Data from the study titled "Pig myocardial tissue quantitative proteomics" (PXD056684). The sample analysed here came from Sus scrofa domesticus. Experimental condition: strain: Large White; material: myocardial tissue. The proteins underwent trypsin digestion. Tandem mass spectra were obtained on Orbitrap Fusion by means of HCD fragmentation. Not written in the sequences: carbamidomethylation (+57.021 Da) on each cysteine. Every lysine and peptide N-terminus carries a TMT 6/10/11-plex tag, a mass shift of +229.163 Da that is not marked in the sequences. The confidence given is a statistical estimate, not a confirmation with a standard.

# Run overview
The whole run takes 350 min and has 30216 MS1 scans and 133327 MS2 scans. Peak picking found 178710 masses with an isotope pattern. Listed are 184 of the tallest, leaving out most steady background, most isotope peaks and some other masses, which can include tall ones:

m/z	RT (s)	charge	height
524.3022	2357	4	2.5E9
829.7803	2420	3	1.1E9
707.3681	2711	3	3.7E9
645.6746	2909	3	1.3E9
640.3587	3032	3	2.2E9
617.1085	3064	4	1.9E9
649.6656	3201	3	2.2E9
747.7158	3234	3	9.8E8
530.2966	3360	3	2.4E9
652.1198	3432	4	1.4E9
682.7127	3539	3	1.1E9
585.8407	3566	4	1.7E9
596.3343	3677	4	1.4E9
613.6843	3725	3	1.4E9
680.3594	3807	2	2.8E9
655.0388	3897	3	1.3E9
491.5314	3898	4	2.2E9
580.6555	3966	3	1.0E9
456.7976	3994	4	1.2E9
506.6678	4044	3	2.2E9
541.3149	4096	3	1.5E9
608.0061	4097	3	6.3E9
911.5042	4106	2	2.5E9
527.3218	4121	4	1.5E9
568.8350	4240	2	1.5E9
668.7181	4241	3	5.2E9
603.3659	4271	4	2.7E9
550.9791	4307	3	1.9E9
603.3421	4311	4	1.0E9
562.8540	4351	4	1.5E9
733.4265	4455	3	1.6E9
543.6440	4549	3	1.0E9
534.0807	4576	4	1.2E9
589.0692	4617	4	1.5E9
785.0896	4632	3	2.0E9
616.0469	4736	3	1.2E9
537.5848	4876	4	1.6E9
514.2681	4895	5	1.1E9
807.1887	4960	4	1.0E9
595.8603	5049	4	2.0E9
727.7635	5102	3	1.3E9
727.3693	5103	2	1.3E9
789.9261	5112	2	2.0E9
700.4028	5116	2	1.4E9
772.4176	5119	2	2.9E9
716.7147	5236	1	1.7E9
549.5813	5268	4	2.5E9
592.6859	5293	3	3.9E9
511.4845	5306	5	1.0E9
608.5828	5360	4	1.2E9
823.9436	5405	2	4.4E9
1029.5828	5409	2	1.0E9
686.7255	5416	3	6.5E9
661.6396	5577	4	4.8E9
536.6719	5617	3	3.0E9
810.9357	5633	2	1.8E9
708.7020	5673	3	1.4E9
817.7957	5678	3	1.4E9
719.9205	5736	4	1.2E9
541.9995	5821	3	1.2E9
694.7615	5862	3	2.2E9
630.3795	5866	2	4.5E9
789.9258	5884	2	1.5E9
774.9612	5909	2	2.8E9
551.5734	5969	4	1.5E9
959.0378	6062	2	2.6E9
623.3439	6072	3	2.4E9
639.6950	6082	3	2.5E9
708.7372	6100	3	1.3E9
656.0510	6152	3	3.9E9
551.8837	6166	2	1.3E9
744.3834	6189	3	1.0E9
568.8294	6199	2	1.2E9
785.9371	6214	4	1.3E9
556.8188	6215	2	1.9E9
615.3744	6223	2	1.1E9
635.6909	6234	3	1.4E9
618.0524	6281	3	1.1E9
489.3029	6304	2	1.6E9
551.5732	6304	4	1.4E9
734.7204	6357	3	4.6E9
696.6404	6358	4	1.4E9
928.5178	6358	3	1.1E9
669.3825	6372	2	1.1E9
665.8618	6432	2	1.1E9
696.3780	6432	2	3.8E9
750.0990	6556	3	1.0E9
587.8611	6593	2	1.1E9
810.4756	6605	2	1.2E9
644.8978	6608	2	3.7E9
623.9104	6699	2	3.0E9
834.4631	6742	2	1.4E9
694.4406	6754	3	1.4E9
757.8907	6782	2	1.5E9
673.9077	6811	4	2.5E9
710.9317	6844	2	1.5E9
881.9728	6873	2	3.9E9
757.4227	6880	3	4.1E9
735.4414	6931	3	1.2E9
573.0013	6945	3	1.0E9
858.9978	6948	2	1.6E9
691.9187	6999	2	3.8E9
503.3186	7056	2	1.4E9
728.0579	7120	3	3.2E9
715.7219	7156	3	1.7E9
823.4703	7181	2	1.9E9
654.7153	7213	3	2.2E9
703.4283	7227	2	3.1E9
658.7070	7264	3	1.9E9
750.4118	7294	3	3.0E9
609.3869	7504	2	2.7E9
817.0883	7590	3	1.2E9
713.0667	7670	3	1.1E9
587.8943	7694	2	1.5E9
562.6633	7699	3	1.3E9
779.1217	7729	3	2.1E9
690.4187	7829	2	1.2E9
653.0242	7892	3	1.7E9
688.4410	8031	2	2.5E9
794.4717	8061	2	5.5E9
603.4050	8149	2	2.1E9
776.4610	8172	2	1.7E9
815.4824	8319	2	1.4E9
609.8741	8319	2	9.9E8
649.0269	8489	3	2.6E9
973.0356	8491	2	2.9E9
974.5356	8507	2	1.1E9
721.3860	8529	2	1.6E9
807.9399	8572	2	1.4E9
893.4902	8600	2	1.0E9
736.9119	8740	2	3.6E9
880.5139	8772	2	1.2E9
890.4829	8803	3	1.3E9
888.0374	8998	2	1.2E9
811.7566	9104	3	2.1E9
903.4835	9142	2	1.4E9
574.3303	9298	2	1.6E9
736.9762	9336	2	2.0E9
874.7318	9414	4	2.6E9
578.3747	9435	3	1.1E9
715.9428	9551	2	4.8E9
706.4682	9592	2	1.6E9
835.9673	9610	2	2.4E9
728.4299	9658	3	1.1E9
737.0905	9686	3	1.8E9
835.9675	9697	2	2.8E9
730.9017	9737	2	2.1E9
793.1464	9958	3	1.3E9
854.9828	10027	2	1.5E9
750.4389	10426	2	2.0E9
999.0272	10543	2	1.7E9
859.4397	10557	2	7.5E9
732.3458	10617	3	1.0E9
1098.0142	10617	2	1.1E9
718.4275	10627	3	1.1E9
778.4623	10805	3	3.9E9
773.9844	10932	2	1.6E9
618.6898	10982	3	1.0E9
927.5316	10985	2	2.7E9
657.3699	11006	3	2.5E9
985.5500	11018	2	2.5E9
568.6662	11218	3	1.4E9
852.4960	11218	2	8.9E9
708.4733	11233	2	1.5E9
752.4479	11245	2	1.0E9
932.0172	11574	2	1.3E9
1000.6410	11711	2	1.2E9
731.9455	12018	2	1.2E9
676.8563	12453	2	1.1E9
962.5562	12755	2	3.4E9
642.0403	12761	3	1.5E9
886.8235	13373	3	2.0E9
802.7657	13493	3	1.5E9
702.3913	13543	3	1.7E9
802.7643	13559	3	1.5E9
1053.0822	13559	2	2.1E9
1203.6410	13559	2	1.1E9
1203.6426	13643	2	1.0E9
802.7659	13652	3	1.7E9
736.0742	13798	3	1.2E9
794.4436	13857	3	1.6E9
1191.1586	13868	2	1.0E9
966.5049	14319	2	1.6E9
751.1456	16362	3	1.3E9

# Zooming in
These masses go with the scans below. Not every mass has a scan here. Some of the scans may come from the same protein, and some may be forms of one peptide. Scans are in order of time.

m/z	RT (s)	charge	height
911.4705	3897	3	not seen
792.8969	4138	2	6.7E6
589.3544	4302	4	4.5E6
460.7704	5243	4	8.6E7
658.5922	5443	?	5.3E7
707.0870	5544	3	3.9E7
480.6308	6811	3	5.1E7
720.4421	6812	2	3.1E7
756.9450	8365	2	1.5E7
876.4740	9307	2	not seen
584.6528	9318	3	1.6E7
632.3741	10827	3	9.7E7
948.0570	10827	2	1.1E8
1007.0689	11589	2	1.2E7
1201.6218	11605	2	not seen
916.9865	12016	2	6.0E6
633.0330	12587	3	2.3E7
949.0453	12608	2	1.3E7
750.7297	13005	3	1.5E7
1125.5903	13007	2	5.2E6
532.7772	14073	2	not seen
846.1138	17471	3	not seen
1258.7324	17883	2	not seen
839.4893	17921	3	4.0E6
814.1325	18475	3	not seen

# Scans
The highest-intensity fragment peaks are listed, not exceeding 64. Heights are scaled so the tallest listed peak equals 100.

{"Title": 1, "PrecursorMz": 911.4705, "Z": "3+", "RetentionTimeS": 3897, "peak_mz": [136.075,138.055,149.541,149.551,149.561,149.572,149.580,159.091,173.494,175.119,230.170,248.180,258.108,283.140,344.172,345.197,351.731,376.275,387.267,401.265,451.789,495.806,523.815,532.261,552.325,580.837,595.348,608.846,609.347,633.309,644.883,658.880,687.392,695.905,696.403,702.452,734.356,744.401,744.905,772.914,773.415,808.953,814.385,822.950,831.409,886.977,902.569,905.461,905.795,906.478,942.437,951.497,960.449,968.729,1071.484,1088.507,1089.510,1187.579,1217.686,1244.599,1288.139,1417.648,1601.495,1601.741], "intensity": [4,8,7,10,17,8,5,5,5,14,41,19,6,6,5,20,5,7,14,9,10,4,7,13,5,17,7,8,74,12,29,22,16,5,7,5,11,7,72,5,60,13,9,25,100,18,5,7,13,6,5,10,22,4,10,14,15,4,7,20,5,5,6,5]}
Explained peaks: y(1) +R = 175.119, y(4) +GNW = 532.261, y(5) +T = 633.309, y(6) +T = 734.356, y(7) +P = 831.409, y(8) +E = 960.449, y(9) +Q = 1088.507, y(10) +V = 1187.579, y(11) +G = 1244.599, b(1) +D = 345.197, b(2) +K = 702.452, b(2)++ = 351.731, b(3)++ +V = 401.265, b(4) +T = 902.569, b(4)++ = 451.789, b(6)++ +SG = 523.815, b(7)++ +G = 552.325, b(8)++ +G = 580.837, b(9) +G = 1217.686, b(9)++ = 609.347, b(10)++ +V = 658.880, b(11)++ +G = 687.392, b(12)++ +D = 744.905, b(13)++ +G = 773.415, b(14)++ +V = 822.950, b(15)++ +Q = 886.977, b(16)++ +E = 951.497, y(2)-NH3 = 344.172, y(7)-NH3 = 814.385, y(8)-H2O = 942.437, y(9)-NH3 = 1071.484, precursor-H2O+++ = 905.461, precursor-NH3+++ = 905.795, QE internal = 258.108, imm(W) = 159.091, intact tag = 230.170, y(9) iso1 = 1089.510
Candidate sequences: {"DKVTSGGGGVGDGVQEPTTGNWR": 0.99}
Protein: Dynamin-1-like protein (A0A480YZG3)

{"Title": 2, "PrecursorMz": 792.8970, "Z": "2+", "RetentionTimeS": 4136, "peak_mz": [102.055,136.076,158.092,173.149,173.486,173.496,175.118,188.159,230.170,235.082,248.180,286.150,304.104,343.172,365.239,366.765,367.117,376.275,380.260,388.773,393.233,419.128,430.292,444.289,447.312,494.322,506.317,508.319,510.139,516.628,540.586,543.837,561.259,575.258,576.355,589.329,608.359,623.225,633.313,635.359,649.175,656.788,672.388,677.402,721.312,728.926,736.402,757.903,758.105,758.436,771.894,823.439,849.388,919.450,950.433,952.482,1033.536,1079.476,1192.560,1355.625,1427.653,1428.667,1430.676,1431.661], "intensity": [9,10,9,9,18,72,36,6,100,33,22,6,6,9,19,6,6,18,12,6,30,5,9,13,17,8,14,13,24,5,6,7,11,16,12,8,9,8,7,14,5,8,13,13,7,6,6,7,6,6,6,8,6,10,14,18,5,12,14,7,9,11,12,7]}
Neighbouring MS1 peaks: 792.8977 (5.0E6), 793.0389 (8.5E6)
Explained peaks: y(1) +R = 175.118, y(6) = 633.313, y(8) +SE = 849.388, y(9) +T = 950.433, y(10) +E = 1079.476, y(11) +I = 1192.560, b(1) +Y = 393.233, b(2) +I = 506.317, b(3) +E = 635.359, b(4) +T = 736.402, b(5) +S = 823.439, b(6) +E = 952.482, y(1)-NH3 = 158.092, y(3)-NH3 = 286.150, y(4)-NH3 = 343.172, a(1) = 365.239, imm(E) = 102.055, imm(Y) = 136.076, intact tag = 230.170
Candidate sequences: {"YIETSELCGGAR": 0.99}
Protein: Dynamin-1-like protein (A0A480YZG3)

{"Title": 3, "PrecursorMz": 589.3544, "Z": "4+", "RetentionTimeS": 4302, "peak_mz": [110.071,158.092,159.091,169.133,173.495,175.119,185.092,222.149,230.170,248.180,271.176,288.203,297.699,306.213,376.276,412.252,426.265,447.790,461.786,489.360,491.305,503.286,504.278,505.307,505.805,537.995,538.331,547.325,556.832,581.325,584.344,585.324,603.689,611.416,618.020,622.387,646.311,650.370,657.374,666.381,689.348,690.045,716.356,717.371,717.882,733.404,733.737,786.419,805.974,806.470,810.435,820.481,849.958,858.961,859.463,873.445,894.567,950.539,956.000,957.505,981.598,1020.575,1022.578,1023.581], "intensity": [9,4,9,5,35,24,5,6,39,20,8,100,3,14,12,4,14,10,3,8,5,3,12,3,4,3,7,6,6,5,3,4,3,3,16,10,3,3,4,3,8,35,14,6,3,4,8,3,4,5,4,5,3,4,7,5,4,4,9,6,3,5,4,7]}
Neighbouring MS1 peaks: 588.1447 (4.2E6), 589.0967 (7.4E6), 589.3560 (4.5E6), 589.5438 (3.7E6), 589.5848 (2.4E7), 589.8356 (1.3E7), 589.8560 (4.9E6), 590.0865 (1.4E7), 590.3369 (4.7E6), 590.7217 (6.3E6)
Explained peaks: nothing assigned
Candidate sequences: no confident match

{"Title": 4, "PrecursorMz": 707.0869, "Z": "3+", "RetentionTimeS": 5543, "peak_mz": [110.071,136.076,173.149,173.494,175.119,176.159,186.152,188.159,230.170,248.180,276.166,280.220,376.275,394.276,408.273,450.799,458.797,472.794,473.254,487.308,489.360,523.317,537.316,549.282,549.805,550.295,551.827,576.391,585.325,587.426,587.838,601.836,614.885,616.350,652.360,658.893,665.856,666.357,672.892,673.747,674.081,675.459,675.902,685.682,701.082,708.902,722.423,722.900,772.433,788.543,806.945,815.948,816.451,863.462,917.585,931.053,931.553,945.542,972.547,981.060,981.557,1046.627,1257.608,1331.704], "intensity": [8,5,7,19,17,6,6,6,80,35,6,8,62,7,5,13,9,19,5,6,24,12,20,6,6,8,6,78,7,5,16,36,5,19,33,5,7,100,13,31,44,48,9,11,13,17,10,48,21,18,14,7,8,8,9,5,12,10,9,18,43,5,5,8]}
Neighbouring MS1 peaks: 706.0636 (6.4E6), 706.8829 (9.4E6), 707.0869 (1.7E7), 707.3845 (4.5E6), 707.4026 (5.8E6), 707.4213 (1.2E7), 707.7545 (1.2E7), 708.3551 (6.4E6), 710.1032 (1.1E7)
Explained peaks: y(1) +K = 376.275, y(2) +I = 489.360, y(3) +S = 576.391, y(4) +V = 675.459, y(5) +I = 788.543, b(9) = 1331.704, b(9)++ = 666.357, b(10)++ +I = 722.900, b(11)++ +V = 772.433, b(12)++ +S = 815.948, b(12)-H2O++ = 806.945, precursor-H2O+++ = 701.082, imm(H) = 110.071, intact tag = 230.170, b(12)++ iso1 = 816.451
Candidate sequences: {"TQRDGFHIFIVSIK": 0.90}
Protein: Transmembrane protein 87B (A0A8D0QHX7)

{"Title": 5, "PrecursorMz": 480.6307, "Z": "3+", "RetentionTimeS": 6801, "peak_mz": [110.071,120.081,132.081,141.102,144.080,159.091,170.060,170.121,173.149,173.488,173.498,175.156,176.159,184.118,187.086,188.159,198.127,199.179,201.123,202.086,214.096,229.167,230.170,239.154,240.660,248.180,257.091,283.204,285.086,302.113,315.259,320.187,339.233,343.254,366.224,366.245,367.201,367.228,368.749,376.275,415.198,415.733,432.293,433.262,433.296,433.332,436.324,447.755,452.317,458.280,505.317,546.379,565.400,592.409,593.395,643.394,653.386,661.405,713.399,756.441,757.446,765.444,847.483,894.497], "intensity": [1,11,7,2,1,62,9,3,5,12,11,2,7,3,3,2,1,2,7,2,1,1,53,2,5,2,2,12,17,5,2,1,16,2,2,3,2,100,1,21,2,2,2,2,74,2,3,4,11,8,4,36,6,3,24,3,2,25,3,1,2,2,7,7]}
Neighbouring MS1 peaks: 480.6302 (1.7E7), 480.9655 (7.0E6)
Explained peaks: y(1) +K = 376.275, y(2) +G = 433.296, y(3) +L = 546.379, y(4) +D = 661.405, y(5) +W = 847.483, b(1) +H = 367.228, b(1)++ = 184.118, b(2)++ +L = 240.660, b(3) +I = 593.395, b(5) +WD = 894.497, b(5)++ = 447.755, y(4)-H2O = 643.394, y(5)-NH3++ = 415.733, a(1) = 339.233, a(2) = 452.317, a(3) = 565.400, WD internal = 302.113, IWD internal = 415.198, imm(H) = 110.071, imm(W) = 159.091, intact tag = 230.170
Candidate sequences: {"HLIWDLGK": 0.99}
Protein: Succinate dehydrogenase cytochrome b560 subunit, mitochondrial (SDHC, D0VWV4)

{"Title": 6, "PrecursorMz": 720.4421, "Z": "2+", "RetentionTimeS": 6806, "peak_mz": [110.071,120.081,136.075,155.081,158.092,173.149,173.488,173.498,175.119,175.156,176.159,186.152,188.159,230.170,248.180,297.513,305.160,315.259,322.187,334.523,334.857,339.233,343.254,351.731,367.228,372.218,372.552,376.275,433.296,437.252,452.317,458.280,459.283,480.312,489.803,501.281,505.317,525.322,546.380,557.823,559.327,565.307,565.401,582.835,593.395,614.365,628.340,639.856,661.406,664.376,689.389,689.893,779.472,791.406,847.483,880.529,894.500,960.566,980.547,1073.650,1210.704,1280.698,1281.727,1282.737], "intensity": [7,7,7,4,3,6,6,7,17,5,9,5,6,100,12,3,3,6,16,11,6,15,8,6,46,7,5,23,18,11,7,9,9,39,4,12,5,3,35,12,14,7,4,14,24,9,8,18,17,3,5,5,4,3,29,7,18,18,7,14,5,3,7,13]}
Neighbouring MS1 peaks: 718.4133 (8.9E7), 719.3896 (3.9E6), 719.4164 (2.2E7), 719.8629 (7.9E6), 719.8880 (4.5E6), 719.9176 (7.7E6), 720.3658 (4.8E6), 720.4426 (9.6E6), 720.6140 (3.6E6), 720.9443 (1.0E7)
Same neutral mass as scan 5, at another charge and at about the same time. The peaks in common include that scan's b(1), b(3), b(5), y(1), y(2), y(3), y(4) and y(5).
Explained peaks: y(1) +K = 376.275, y(2) +G = 433.296, y(3) +L = 546.380, y(4) +D = 661.406, y(5) +W = 847.483, y(6) +I = 960.566, y(7) +L = 1073.650, b(1) +H = 367.228, b(2) +L = 480.312, b(3) +I = 593.395, b(4) +W = 779.472, b(5) +D = 894.500, a(1) = 339.233, a(2) = 452.317, a(3) = 565.401, imm(H) = 110.071, intact tag = 230.170
Candidate sequences: {"HLIWDLGK": 0.99}
Protein: Succinate dehydrogenase cytochrome b560 subunit, mitochondrial (SDHC, D0VWV4)

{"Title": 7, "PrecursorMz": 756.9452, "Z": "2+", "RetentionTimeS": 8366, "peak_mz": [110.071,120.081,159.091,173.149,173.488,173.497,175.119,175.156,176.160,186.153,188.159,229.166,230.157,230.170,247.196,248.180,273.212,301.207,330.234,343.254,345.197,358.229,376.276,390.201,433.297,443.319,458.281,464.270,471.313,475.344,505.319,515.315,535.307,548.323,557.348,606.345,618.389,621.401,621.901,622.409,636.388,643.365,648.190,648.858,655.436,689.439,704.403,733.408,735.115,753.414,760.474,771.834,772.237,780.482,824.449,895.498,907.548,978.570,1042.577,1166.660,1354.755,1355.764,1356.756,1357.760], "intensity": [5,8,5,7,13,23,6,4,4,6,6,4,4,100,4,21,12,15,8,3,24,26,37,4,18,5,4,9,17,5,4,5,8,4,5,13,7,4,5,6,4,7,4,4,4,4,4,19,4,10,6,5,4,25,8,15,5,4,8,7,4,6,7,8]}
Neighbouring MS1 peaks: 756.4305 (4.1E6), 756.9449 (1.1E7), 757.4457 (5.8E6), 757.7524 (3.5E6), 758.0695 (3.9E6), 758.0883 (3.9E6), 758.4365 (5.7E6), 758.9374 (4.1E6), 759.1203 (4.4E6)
Explained peaks: y(1) +K = 376.276, y(2) +E = 505.319, y(4) +AL = 689.439, y(5) +A = 760.474, y(6) +F = 907.548, b(1) +A = 301.207, b(2) +Y = 464.270, b(3) +A = 535.307, b(4) +A = 606.345, b(5) +F = 753.414, b(6) +A = 824.449, a(1) = 273.212, imm(F) = 120.081, intact tag = 230.170
Candidate sequences: {"AYAAFAALEK": 0.99}
Protein: Interleukin enhancer binding factor 3, 90kDa (ILF3, A0A0B8RSR5)

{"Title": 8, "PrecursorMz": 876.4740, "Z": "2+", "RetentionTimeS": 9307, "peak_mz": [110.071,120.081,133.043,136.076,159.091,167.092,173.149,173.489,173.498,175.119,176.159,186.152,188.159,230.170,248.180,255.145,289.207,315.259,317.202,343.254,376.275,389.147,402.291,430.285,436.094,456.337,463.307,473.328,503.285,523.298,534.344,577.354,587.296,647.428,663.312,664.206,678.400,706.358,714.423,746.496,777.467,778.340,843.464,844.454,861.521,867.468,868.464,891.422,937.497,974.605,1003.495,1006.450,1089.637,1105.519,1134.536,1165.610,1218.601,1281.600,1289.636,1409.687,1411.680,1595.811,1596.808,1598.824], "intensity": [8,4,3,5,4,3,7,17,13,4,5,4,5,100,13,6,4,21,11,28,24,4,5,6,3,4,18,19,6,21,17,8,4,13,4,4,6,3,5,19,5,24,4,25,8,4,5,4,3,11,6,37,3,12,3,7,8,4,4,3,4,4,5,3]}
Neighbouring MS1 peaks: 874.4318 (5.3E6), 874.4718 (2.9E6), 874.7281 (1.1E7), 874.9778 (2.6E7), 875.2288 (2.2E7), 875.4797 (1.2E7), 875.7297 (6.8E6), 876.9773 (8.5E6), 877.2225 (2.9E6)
Explained peaks: y(1) +K = 376.275, y(2) +S = 463.307, y(3) +A = 534.344, y(4) +L = 647.428, y(5) +V = 746.496, y(6) +D = 861.521, y(7) +L = 974.605, y(8) +D = 1089.637, y(10) +CC = 1409.687, b(1) +I = 343.254, b(2) +C = 503.285, b(3) +C = 663.312, b(4) +D = 778.340, b(5) +L = 891.422, b(6) +D = 1006.450, b(7) +V = 1105.519, b(8) +L = 1218.601, b(9) +A = 1289.636, a(1) = 315.259, precursor-H2O++ = 867.468, CDL internal = 389.147, CCD internal = 436.094, imm(C(cam)) = 133.043, intact tag = 230.170
Candidate sequences: {"ICCDLDVLASK": 0.99}
Protein: Propionyl-CoA carboxylase beta chain, mitochondrial (PCCB, P79384)

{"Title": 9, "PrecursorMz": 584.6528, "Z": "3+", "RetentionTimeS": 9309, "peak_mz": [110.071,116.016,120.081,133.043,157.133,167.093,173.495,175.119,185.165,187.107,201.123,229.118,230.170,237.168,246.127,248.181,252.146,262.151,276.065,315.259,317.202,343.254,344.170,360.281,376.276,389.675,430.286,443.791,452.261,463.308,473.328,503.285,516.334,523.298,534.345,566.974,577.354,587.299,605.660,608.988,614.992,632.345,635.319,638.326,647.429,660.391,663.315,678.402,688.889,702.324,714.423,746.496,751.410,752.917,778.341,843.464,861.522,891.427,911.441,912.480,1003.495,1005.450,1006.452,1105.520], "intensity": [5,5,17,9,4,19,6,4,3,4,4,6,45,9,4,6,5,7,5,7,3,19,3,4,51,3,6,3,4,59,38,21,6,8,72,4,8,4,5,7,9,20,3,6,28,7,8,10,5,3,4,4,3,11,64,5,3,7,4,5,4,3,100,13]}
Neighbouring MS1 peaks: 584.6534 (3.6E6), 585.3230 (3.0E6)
The same neutral mass as scan 8, in a different charge state and at about the same time. The peaks in common include scan 8's b(6), b(7), y(1), y(2), y(3), y(4), y(5) and y(6).
Explained peaks: y(1) +K = 376.276, y(2) +S = 463.308, y(3) +A = 534.345, y(4) +L = 647.429, y(5) +V = 746.496, y(6) +D = 861.522, b(1) +I = 343.254, b(2) +C = 503.285, b(3) +C = 663.315, b(4) +D = 778.341, b(5) +L = 891.427, b(6) +D = 1006.452, b(7) +V = 1105.520, y(3)-H2O = 516.334, a(1) = 315.259, a(3) = 635.319, DL-CO internal = 201.123, DL internal = 229.118, CD internal = 276.065, imm(C(cam)) = 133.043, intact tag = 230.170
Candidate sequences: {"ICCDLDVLASK": 0.99}
Protein: Propionyl-CoA carboxylase beta chain, mitochondrial (PCCB, P79384)
Another precursor seems to contribute: SIFTVCLDAPM(+15.99)PR [z=3] - y(1) = 175.119, b(2) = 430.286, b(3) = 577.354, y(5) = 587.299, b(4) = 678.402, y(6) = 702.324

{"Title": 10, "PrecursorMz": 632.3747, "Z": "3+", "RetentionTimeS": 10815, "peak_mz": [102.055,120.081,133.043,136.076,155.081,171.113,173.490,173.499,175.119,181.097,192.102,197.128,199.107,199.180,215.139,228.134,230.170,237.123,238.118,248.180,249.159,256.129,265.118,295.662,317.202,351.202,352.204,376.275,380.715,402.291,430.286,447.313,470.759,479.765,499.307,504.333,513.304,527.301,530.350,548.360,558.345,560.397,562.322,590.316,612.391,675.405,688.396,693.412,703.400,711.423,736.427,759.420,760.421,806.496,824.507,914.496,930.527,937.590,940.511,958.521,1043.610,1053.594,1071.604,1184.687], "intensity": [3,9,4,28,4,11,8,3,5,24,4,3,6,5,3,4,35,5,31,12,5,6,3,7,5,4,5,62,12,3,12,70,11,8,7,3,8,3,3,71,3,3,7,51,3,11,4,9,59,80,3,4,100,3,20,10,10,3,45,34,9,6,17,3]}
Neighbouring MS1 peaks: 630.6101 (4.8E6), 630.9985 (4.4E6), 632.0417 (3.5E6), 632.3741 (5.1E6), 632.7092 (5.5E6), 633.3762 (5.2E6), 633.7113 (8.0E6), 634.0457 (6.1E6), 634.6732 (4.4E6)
Explained peaks: y(1) +K = 376.275, y(2) +A = 447.313, y(3) +T = 548.360, y(4) +Y = 711.423, y(5) +I = 824.507, y(6) +L = 937.590, b(1) +S = 317.202, b(2) +L = 430.286, b(3) +C = 590.316, b(4) +L = 703.400, b(5) +G = 760.421, b(7) +PT = 958.521, b(8) +L = 1071.604, b(9) +I = 1184.687, y(3)-H2O = 530.350, y(4)-H2O = 693.412, y(5)-H2O = 806.496, b(7)-H2O = 940.511, b(8)-H2O = 1053.594, a(2) = 402.291, a(3) = 562.322, a(4) = 675.405, a(7) = 930.527, a(8) = 1043.610, GP internal = 155.081, LG internal = 171.113, PT-H2O internal = 181.097, TL-H2O internal = 197.128, PT internal = 199.107, TL internal = 215.139, YT-CO internal = 237.123, GPT-H2O internal = 238.118, GPT internal = 256.129, YT internal = 265.118, imm(C(cam)) = 133.043, imm(Y) = 136.076, intact tag = 230.170
Candidate sequences: {"SLCLGPTLIYTAK": 0.99}
Protein: Succinate dehydrogenase cytochrome b560 subunit, mitochondrial (SDHC, D0VWV4)

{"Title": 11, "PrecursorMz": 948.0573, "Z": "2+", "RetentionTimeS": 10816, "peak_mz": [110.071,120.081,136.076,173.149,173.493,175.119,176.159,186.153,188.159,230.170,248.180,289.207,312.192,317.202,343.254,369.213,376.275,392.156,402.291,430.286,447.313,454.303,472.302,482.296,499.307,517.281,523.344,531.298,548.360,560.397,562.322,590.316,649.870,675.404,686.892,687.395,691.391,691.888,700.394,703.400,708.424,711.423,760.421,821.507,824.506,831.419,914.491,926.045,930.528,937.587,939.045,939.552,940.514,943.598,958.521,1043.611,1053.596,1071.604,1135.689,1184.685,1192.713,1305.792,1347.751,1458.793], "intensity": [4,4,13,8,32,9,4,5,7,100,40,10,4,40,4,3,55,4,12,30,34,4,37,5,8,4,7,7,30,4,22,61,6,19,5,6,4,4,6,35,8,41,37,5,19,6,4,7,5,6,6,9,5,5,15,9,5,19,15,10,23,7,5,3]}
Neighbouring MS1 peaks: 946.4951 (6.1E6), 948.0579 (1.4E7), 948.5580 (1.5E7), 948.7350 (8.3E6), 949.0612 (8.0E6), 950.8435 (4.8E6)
The same neutral mass as scan 10, in a different charge state and at about the same time. Recurring here: that scan's b(8), b(9), y(1), y(2), y(3), y(4), y(5) and y(6).
Explained peaks: y(1) +K = 376.275, y(2) +A = 447.313, y(3) +T = 548.360, y(4) +Y = 711.423, y(5) +I = 824.506, y(6) +L = 937.587, y(8) +PT = 1135.689, y(9) +G = 1192.713, y(10) +L = 1305.792, b(1) +S = 317.202, b(2) +L = 430.286, b(3) +C = 590.316, b(4) +L = 703.400, b(5) +G = 760.421, b(7) +PT = 958.521, b(8) +L = 1071.604, b(9) +I = 1184.685, b(10) +Y = 1347.751, b(7)-H2O = 940.514, b(8)-H2O = 1053.596, a(1) = 289.207, a(2) = 402.291, a(3) = 562.322, a(4) = 675.404, a(7) = 930.528, a(8) = 1043.611, precursor-H2O++ = 939.045, PTL internal = 312.192, LGPT internal = 369.213, imm(Y) = 136.076, intact tag = 230.170, precursor-H2O++ iso1 = 939.552
Candidate sequences: {"SLCLGPTLIYTAK": 0.99}
Protein: Succinate dehydrogenase cytochrome b560 subunit, mitochondrial (SDHC, D0VWV4)

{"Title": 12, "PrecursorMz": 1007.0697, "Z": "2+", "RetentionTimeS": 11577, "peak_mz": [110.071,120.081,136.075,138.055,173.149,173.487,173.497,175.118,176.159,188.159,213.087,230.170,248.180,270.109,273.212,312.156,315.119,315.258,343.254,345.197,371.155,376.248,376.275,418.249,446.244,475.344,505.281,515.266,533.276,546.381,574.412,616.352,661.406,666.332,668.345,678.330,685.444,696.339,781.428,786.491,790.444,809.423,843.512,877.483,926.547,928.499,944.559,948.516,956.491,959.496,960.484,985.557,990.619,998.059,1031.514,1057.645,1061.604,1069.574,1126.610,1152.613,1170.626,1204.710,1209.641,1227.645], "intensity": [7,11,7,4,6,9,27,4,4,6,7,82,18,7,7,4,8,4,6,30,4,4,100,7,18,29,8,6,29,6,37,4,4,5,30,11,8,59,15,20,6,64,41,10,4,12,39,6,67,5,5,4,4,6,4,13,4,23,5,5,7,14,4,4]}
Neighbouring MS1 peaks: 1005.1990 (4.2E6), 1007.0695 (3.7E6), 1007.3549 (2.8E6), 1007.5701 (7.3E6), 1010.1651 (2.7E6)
Explained peaks: y(1) +K = 376.275, y(2) +V = 475.344, y(3) +V = 574.412, y(5) +PD = 786.491, y(6) +G = 843.512, y(7) +T = 944.559, y(8) +I = 1057.645, y(9) +F = 1204.710, b(1) +D = 345.197, b(2) +T = 446.244, b(3) +S = 533.276, b(4) +Y = 696.339, b(5) +L = 809.423, b(6) +F = 956.491, b(7) +I = 1069.574, b(8) +T = 1170.626, b(9) +G = 1227.645, y(7)-H2O = 926.547, b(3)-H2O = 515.266, b(4)-H2O = 678.330, b(8)-H2O = 1152.613, b(9)-H2O = 1209.641, a(2) = 418.249, a(3) = 505.281, a(4) = 668.345, a(5) = 781.428, a(6) = 928.499, precursor-H2O++ = 998.059, PD internal = 213.087, GPD internal = 270.109, PDV internal = 312.156, TGPD internal = 371.155, imm(F) = 120.081, imm(Y) = 136.075, intact tag = 230.170
Candidate sequences: {"DTSYLFITGPDVVK": 0.99}
Protein: Propionyl-CoA carboxylase beta chain, mitochondrial (PCCB, P79384)

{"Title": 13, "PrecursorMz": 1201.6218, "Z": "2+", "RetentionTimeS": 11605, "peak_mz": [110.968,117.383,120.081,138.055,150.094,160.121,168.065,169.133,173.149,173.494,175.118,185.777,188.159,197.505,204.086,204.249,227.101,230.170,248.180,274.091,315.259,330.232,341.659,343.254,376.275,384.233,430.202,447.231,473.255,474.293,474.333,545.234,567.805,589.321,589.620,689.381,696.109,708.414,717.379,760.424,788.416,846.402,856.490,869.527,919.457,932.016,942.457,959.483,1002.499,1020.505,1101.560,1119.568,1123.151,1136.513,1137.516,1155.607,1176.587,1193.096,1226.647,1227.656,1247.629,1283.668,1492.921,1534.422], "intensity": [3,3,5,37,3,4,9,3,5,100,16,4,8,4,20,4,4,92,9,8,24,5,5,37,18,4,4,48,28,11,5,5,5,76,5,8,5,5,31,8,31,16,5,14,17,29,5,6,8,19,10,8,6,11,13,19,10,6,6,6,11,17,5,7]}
Explained peaks: y(1) +R = 175.118, y(5) = 447.231, y(9) = 846.402, y(10) +I = 959.483, y(12) +PV = 1155.607, y(13) +A = 1226.647, y(14) +G = 1283.668, b(1) +I = 343.254, b(2) +M = 474.293, b(3) +D = 589.321, b(4) +Q = 717.379, b(5) +A = 788.416, b(6) +M = 919.457, b(7) +T = 1020.505, b(8) +V = 1119.568, b(9) +G = 1176.587, b(10) +A = 1247.629, y(5)-NH3 = 430.202, y(6)-NH3 = 545.234, y(10)-NH3 = 942.457, b(7)-H2O = 1002.499, b(8)-H2O = 1101.560, a(1) = 315.259, a(4) = 689.381, a(5) = 760.424, precursor-NH3++ = 1193.096, intact tag = 230.170, y(13) iso1 = 1227.656
Candidate sequences: {"IMDQAMTVGAPVIGLNDSGGAR": 0.99}
Protein: Propionyl-CoA carboxylase beta chain, mitochondrial (PCCB, P79384)

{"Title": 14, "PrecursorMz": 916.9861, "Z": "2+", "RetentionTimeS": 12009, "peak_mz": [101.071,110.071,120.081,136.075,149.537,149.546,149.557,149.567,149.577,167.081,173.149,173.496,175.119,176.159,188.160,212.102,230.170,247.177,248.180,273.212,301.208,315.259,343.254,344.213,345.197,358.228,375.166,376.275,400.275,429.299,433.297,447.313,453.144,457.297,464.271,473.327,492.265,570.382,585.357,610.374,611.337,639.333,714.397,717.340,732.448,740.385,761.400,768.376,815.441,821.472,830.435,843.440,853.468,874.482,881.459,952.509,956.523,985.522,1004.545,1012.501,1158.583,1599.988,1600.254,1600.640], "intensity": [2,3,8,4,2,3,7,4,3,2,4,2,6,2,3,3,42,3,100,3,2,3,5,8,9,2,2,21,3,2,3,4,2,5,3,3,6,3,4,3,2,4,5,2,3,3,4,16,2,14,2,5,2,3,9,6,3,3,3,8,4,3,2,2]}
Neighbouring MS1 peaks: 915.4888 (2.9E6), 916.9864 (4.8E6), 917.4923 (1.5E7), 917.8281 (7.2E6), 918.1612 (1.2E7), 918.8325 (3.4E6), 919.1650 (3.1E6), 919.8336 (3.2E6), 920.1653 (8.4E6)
Explained peaks: y(1) +K = 376.275, y(2) +A = 447.313, y(3) +Y = 610.374, y(5) +PN = 821.472, y(6) +M = 952.509, b(1) +D = 345.197, b(2) +F = 492.265, b(3) +F = 639.333, b(4) +E = 768.376, b(5) +I = 881.459, b(6) +M = 1012.501, y(2)-H2O = 429.299, a(2) = 464.271, a(3) = 611.337, a(4) = 740.385, a(5) = 853.468, PNY internal = 375.166, imm(F) = 120.081, imm(Y) = 136.075, intact tag = 230.170
Candidate sequences: {"DFFEIMPNYAK": 0.99}
Protein: Propionyl-CoA carboxylase beta chain, mitochondrial (PCCB, P79384)

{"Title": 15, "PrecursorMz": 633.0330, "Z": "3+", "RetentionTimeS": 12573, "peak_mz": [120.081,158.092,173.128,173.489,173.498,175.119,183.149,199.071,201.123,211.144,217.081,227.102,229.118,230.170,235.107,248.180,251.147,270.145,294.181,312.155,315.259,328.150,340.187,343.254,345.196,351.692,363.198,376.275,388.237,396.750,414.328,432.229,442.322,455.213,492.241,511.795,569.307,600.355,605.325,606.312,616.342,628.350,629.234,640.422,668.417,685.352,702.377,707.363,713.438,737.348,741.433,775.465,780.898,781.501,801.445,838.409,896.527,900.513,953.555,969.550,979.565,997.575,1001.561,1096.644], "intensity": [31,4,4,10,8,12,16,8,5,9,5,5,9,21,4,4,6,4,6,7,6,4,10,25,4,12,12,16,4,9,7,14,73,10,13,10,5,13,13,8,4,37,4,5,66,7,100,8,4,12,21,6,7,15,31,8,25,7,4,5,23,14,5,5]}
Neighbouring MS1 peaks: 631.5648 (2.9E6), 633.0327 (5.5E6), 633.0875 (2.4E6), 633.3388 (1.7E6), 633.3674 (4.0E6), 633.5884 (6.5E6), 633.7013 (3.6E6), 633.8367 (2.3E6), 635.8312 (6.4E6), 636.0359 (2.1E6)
Explained peaks: y(1) +R = 175.119, y(3) +ST = 363.198, y(4) +E = 492.241, y(5) +L = 605.325, y(6) +P = 702.377, y(6)++ = 351.692, y(7) +V = 801.445, y(8) +V = 900.513, y(9) +T = 1001.561, b(1) +L = 343.254, b(2) +V = 442.322, b(4) +PE = 668.417, b(5) +L = 781.501, b(6) +D = 896.527, b(7) +T = 997.575, b(8) +V = 1096.644, y(1)-NH3 = 158.092, y(6)-NH3 = 685.352, b(7)-H2O = 979.565, a(1) = 315.259, a(2) = 414.328, a(4) = 640.422, TV-CO internal = 173.128, PL-CO internal = 183.149, DT-H2O internal = 199.071, TV internal = 201.123, PL internal = 211.144, DT internal = 217.081, PE internal = 227.102, LD internal = 229.118, PEL internal = 340.187, PELD internal = 455.213, intact tag = 230.170
Candidate sequences: {"LVPELDTVVPLESTR": 0.99}
Protein: Propionyl-CoA carboxylase beta chain, mitochondrial (PCCB, P79384)

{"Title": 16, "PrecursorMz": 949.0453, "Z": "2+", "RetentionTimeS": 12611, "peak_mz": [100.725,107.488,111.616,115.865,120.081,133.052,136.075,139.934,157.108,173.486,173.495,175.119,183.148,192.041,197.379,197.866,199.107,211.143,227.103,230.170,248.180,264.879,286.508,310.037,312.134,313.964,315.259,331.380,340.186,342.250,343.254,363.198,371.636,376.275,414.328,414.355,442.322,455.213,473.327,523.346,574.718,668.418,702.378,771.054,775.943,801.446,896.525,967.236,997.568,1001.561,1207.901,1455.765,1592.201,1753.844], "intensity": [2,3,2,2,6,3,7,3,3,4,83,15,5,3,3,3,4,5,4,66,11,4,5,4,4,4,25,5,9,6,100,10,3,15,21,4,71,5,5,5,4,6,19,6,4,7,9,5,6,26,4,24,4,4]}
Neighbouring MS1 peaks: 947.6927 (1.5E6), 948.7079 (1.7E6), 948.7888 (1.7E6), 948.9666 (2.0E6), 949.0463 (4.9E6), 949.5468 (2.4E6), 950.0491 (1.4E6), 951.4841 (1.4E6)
The same neutral mass as scan 15, in a different charge state. Shared peaks include that scan's b(4), b(6), b(7), y(1), y(3), y(6), y(7) and y(9).
Explained peaks: y(1) +R = 175.119, y(3) +ST = 363.198, y(6) +PLE = 702.378, y(7) +V = 801.446, y(9) +TV = 1001.561, y(13) = 1455.765, b(1) +L = 343.254, b(2) +V = 442.322, b(4) +PE = 668.418, b(6) +LD = 896.525, b(7) +T = 997.568, y(1)-H2O = 157.108, a(1) = 315.259, a(2) = 414.328, PL-CO internal = 183.148, PE-CO internal = 199.107, PL internal = 211.143, PE internal = 227.103, PEL internal = 340.186, PELD internal = 455.213, intact tag = 230.170
Candidate sequences: {"LVPELDTVVPLESTR": 0.99}
Protein: Propionyl-CoA carboxylase beta chain, mitochondrial (PCCB, P79384)

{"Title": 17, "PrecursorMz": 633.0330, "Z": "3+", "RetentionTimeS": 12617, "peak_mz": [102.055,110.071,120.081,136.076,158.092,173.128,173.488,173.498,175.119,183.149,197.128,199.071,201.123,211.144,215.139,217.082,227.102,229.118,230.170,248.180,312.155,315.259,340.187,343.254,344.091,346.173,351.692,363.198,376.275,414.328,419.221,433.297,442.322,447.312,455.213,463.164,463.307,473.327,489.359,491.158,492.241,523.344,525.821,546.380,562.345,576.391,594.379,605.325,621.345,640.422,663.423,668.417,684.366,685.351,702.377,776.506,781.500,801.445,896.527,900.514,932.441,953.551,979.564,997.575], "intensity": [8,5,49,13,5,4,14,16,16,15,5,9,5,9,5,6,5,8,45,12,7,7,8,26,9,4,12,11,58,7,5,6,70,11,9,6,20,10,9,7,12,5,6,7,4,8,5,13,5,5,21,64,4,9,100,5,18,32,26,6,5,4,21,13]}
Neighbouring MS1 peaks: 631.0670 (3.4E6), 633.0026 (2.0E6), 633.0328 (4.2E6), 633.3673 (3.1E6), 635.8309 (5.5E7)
Same precursor as scan 15. The peaks in common include scan 15's y(1), y(3), y(4), y(5), y(6), y(6)++, y(7) and y(8).
Explained peaks: y(1) +R = 175.119, y(3) +ST = 363.198, y(4) +E = 492.241, y(5) +L = 605.325, y(6) +P = 702.377, y(6)++ = 351.692, y(7) +V = 801.445, y(8) +V = 900.514, b(1) +L = 343.254, b(2) +V = 442.322, b(4) +PE = 668.417, b(5) +L = 781.500, b(6) +D = 896.527, b(7) +T = 997.575, y(1)-NH3 = 158.092, y(3)-NH3 = 346.173, y(6)-H2O = 684.366, y(6)-NH3 = 685.351, b(7)-H2O = 979.564, a(1) = 315.259, a(2) = 414.328, a(4) = 640.422, TV-CO internal = 173.128, PL-CO internal = 183.149, VP internal = 197.128, DT-H2O internal = 199.071, TV internal = 201.123, PL internal = 211.144, DT internal = 217.082, PE internal = 227.102, LD internal = 229.118, PEL internal = 340.187, PELD internal = 455.213, imm(E) = 102.055, intact tag = 230.170
Candidate sequences: {"LVPELDTVVPLESTR": 0.99}
Protein: Propionyl-CoA carboxylase beta chain, mitochondrial (PCCB, P79384)

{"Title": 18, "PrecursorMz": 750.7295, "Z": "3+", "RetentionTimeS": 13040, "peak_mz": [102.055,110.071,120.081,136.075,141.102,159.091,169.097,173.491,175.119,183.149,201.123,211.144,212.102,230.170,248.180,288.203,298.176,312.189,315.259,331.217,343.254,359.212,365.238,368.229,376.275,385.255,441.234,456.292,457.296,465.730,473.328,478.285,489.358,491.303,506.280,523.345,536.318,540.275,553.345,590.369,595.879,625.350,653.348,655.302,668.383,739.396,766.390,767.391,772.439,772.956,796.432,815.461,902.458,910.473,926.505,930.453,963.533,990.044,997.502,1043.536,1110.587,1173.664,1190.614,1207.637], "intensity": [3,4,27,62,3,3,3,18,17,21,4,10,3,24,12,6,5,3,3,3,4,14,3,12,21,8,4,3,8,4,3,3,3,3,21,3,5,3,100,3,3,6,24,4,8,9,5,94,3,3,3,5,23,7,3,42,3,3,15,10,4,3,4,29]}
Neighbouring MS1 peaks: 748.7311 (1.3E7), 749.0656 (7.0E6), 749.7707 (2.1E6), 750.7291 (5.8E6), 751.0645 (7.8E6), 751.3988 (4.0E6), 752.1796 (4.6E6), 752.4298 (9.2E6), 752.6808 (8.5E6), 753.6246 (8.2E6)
Explained peaks: y(1) +R = 175.119, y(2) +I = 288.203, y(3) +P = 385.255, y(4) +A = 456.292, y(5) +P = 553.345, y(7) +QD = 796.432, y(8) +N = 910.473, y(9) +S = 997.502, y(10) +L = 1110.587, y(11) +P = 1207.637, b(1) +E = 359.212, b(2) +F = 506.280, b(3) +F = 653.348, b(4) +N = 767.391, b(5) +Y = 930.453, b(6) +L = 1043.536, y(3)-NH3 = 368.229, y(5)-NH3 = 536.318, y(11)-NH3 = 1190.614, a(1) = 331.217, a(2) = 478.285, a(3) = 625.350, a(4) = 739.396, a(5) = 902.458, PA-CO internal = 141.102, PA internal = 169.097, LP-CO internal = 183.149, LS internal = 201.123, LP internal = 211.144, PLS internal = 298.176, PLSNQ internal = 540.275, PLSNQD internal = 655.302, imm(E) = 102.055, imm(F) = 120.081, imm(Y) = 136.075, intact tag = 230.170
Candidate sequences: {"EFFNYLPLSNQDPAPIR": 0.99}
Protein: Propionyl-CoA carboxylase beta chain, mitochondrial (PCCB, P79384)

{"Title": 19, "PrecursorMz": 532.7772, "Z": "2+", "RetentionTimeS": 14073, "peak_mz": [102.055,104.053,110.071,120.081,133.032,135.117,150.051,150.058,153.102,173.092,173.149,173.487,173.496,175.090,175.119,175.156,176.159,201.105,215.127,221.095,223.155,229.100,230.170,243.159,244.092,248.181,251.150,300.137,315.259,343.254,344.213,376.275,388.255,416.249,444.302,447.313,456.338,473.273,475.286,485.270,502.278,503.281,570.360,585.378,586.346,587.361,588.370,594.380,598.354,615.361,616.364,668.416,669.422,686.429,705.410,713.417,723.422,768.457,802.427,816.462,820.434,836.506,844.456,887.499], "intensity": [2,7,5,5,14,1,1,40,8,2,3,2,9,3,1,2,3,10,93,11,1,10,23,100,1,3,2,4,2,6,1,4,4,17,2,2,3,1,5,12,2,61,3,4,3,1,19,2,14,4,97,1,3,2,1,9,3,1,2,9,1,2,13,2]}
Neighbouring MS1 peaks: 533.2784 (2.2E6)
Explained peaks: y(1) +M = 150.058, y(2) +A = 221.095, b(1) +W = 416.249, b(2) +S = 503.281, b(3) +L = 616.364, b(4) +P = 713.417, b(5) +M = 844.456, b(2)-H2O = 485.270, b(3)-H2O = 598.354, a(1) = 388.255, a(2) = 475.286, a(3) = 588.370, a(5) = 816.462, PM-CO internal = 201.105, PM internal = 229.100, PMA internal = 300.137, imm(M) = 104.053, intact tag = 230.170
Candidate sequences: {"WSLPMAM": 0.99}
Protein: Succinate dehydrogenase cytochrome b560 subunit, mitochondrial (SDHC, D0VWV4)

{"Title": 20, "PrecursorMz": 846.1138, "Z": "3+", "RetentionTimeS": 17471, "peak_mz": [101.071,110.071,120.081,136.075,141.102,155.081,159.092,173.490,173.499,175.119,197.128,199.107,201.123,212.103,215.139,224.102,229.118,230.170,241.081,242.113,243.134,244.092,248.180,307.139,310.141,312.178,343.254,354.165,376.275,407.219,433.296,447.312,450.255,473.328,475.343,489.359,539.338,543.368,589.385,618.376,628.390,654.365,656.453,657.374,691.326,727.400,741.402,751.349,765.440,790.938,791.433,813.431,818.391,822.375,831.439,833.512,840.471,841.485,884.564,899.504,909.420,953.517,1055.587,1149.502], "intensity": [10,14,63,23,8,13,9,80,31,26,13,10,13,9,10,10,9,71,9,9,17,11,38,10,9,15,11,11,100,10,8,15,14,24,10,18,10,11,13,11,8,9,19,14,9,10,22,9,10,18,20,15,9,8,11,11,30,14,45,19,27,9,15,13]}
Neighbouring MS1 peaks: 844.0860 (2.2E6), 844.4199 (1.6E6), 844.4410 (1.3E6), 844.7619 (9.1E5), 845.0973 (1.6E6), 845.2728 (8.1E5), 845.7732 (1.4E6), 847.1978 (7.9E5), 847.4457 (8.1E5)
Explained peaks: y(1) +R = 175.119, y(2) +H = 312.178, y(6) = 818.391, y(9) +ESD = 1149.502, b(1) +I = 343.254, b(3) +SL = 543.368, b(4) +L = 656.453, b(6) +LD = 884.564, imm(H) = 110.071, imm(F) = 120.081, intact tag = 230.170
Candidate sequences: {"ISLLLDPGSFIESDMFVEHR selected as M+2": 0.80, "anything else": 0.20}
Protein: Propionyl-CoA carboxylase beta chain, mitochondrial (PCCB, P79384), if the peptide is right

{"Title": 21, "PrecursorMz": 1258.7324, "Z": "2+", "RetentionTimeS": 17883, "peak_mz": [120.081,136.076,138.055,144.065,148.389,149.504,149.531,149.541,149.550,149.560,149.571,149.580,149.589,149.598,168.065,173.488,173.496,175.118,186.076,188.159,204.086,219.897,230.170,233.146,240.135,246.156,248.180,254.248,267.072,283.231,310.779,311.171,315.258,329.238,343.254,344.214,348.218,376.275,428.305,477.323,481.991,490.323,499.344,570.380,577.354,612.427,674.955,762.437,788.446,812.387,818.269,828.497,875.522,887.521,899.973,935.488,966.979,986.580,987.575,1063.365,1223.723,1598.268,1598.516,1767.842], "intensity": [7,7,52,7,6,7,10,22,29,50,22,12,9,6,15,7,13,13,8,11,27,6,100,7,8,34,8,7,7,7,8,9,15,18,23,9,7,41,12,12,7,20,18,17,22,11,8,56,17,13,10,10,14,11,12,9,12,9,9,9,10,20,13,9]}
Explained peaks: y(1) +K = 376.275, y(2) +T = 477.323, y(5) +PGM = 762.437, y(6) +L = 875.522, b(1) +I = 343.254, b(2) +F = 490.323, b(3) +S = 577.354, b(5) +PN = 788.446, b(6) +V = 887.521, b(7) +V = 986.580, a(1) = 315.258, PNV internal = 311.171, imm(F) = 120.081, intact tag = 230.170, b(7) iso1 = 987.575
Candidate sequences: {"IFSPNVVNLTLVDLPGMTK": 0.99}
Protein: Dynamin-1-like protein (A0A480YZG3)

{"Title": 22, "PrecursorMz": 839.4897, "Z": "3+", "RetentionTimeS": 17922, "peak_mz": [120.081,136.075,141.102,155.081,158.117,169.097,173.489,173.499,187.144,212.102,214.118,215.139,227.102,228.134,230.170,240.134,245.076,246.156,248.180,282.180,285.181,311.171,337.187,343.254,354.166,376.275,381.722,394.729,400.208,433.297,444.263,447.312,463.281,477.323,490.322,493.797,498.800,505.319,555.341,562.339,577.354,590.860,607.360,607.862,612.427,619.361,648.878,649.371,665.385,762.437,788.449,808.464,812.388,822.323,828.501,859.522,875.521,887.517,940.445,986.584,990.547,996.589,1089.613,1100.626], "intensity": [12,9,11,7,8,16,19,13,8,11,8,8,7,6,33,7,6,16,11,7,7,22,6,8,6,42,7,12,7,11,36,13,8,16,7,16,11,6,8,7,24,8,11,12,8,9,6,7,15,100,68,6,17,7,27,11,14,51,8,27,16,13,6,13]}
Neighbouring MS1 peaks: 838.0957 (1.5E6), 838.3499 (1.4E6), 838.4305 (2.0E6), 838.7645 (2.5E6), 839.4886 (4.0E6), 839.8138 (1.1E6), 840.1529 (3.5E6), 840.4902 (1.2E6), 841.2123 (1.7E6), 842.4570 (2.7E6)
The same neutral mass as scan 21, in a different charge state. The peaks in common include that scan's b(3), b(5), b(6), b(7), y(1), y(2), y(5) and y(6).
Explained peaks: y(1) +K = 376.275, y(2) +T = 477.323, y(4) +GM = 665.385, y(5) +P = 762.437, y(5)++ = 381.722, y(6) +L = 875.521, y(7) +D = 990.547, y(8) +V = 1089.613, b(1) +I = 343.254, b(2) +F = 490.322, b(3) +S = 577.354, b(5) +PN = 788.449, b(6) +V = 887.517, b(7) +V = 986.584, b(8) +N = 1100.626, a(6) = 859.522, PG internal = 155.081, LT-CO internal = 187.144, PN internal = 212.102, NV internal = 214.118, LT internal = 215.139, NL internal = 228.134, PNV internal = 311.171, imm(F) = 120.081, intact tag = 230.170
Candidate sequences: {"IFSPNVVNLTLVDLPGMTK": 0.99}
Protein: Dynamin-1-like protein (A0A480YZG3)
Another precursor seems to contribute: VVALSEPALALLGLGAPPADADAR [z=3] - y(2) = 246.156, b(4) = 612.427, y(8) = 812.388, b(6) = 828.501, y(10) = 940.445, b(8) = 996.589

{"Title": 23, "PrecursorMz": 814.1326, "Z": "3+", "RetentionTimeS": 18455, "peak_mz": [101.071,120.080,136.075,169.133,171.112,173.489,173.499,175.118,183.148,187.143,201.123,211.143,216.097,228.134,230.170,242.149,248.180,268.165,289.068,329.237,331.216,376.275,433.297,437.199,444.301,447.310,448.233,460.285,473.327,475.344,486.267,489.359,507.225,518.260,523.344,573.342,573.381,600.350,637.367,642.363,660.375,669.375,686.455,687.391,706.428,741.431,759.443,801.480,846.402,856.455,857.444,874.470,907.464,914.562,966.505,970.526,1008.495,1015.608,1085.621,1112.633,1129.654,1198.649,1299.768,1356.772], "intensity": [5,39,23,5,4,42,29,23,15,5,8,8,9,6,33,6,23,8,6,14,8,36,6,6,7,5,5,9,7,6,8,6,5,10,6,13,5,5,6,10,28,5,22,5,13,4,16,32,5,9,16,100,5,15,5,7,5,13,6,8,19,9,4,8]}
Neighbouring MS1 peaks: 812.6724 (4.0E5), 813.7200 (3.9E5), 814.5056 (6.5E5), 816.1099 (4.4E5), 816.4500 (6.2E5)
Explained peaks: y(1) +R = 175.118, y(4) +TAI = 460.285, y(6) +IL = 686.455, y(7) +D = 801.480, y(8) +I = 914.562, y(9) +T = 1015.608, y(10) +N = 1129.654, y(12) +GL = 1299.768, y(13) +G = 1356.772, b(1) +T = 331.216, b(2) +L = 444.301, b(3) +E = 573.342, b(4) +S = 660.375, b(5) +V = 759.443, b(6) +D = 874.470, b(10) = 1198.649, y(10)-NH3 = 1112.633, b(4)-H2O = 642.363, b(5)-H2O = 741.431, b(6)-H2O = 856.455, LG internal = 171.112, PL-CO internal = 183.148, PL internal = 211.143, NT internal = 216.097, LN internal = 228.134, PLG internal = 268.165, intact tag = 230.170
Candidate sequences: {"TLESVDPLGGLNTIDILTAIR": 0.99}
Protein: Dynamin-1-like protein (A0A480YZG3)

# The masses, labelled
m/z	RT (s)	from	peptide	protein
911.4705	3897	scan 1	DKVTSGGGGVGDGVQEPTTGNWR	Dynamin-1-like protein (A0A480YZG3)
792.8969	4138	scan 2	YIETSELCGGAR	Dynamin-1-like protein (A0A480YZG3)
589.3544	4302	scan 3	unlabelled	-
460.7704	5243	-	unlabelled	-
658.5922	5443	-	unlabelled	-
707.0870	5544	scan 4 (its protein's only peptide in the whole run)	TQRDGFHIFIVSIK	Transmembrane protein 87B (A0A8D0QHX7) (rests on one peptide)
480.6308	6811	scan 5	HLIWDLGK	SDHC
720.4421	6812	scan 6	HLIWDLGK	SDHC
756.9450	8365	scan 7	AYAAFAALEK	ILF3
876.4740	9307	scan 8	ICCDLDVLASK	PCCB
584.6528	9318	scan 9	ICCDLDVLASK	PCCB
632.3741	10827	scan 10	SLCLGPTLIYTAK	SDHC
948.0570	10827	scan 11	SLCLGPTLIYTAK	SDHC
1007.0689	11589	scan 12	DTSYLFITGPDVVK	PCCB
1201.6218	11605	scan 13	IMDQAMTVGAPVIGLNDSGGAR	PCCB
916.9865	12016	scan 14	DFFEIMPNYAK	PCCB
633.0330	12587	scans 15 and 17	LVPELDTVVPLESTR	PCCB
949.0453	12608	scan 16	LVPELDTVVPLESTR	PCCB
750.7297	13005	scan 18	EFFNYLPLSNQDPAPIR	PCCB
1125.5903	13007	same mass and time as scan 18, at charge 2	EFFNYLPLSNQDPAPIR	PCCB
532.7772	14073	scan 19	WSLPMAM	SDHC
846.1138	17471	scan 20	ISLLLDPGSFIESDMFVEHR selected as M+2 (uncertain)	PCCB, if the peptide is right
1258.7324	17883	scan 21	IFSPNVVNLTLVDLPGMTK	Dynamin-1-like protein (A0A480YZG3)
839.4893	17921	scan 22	IFSPNVVNLTLVDLPGMTK	Dynamin-1-like protein (A0A480YZG3)
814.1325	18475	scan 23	TLESVDPLGGLNTIDILTAIR	Dynamin-1-like protein (A0A480YZG3)

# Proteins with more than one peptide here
- Scans 1, 2, 21, 22 and 23: 4 peptides of Dynamin-1-like protein (A0A480YZG3). These scans cover residues 134-152, 354-365, 377-397 and 531-553 of its 699 residues.
- Scans 5, 6, 10, 11 and 19: 3 peptides of Succinate dehydrogenase cytochrome b560 subunit, mitochondrial (SDHC, D0VWV4). These scans cover residues 61-67, 105-117 and 134-141 of its 169 residues.
- Scans 8, 9, 12, 13, 14, 15, 16, 17 and 18: 6 peptides of Propionyl-CoA carboxylase beta chain, mitochondrial (PCCB, P79384). These scans cover residues 144-165, 219-232, 273-289, 298-312, 328-338 and 515-525 of its 539 residues. Scan 20 may belong here too.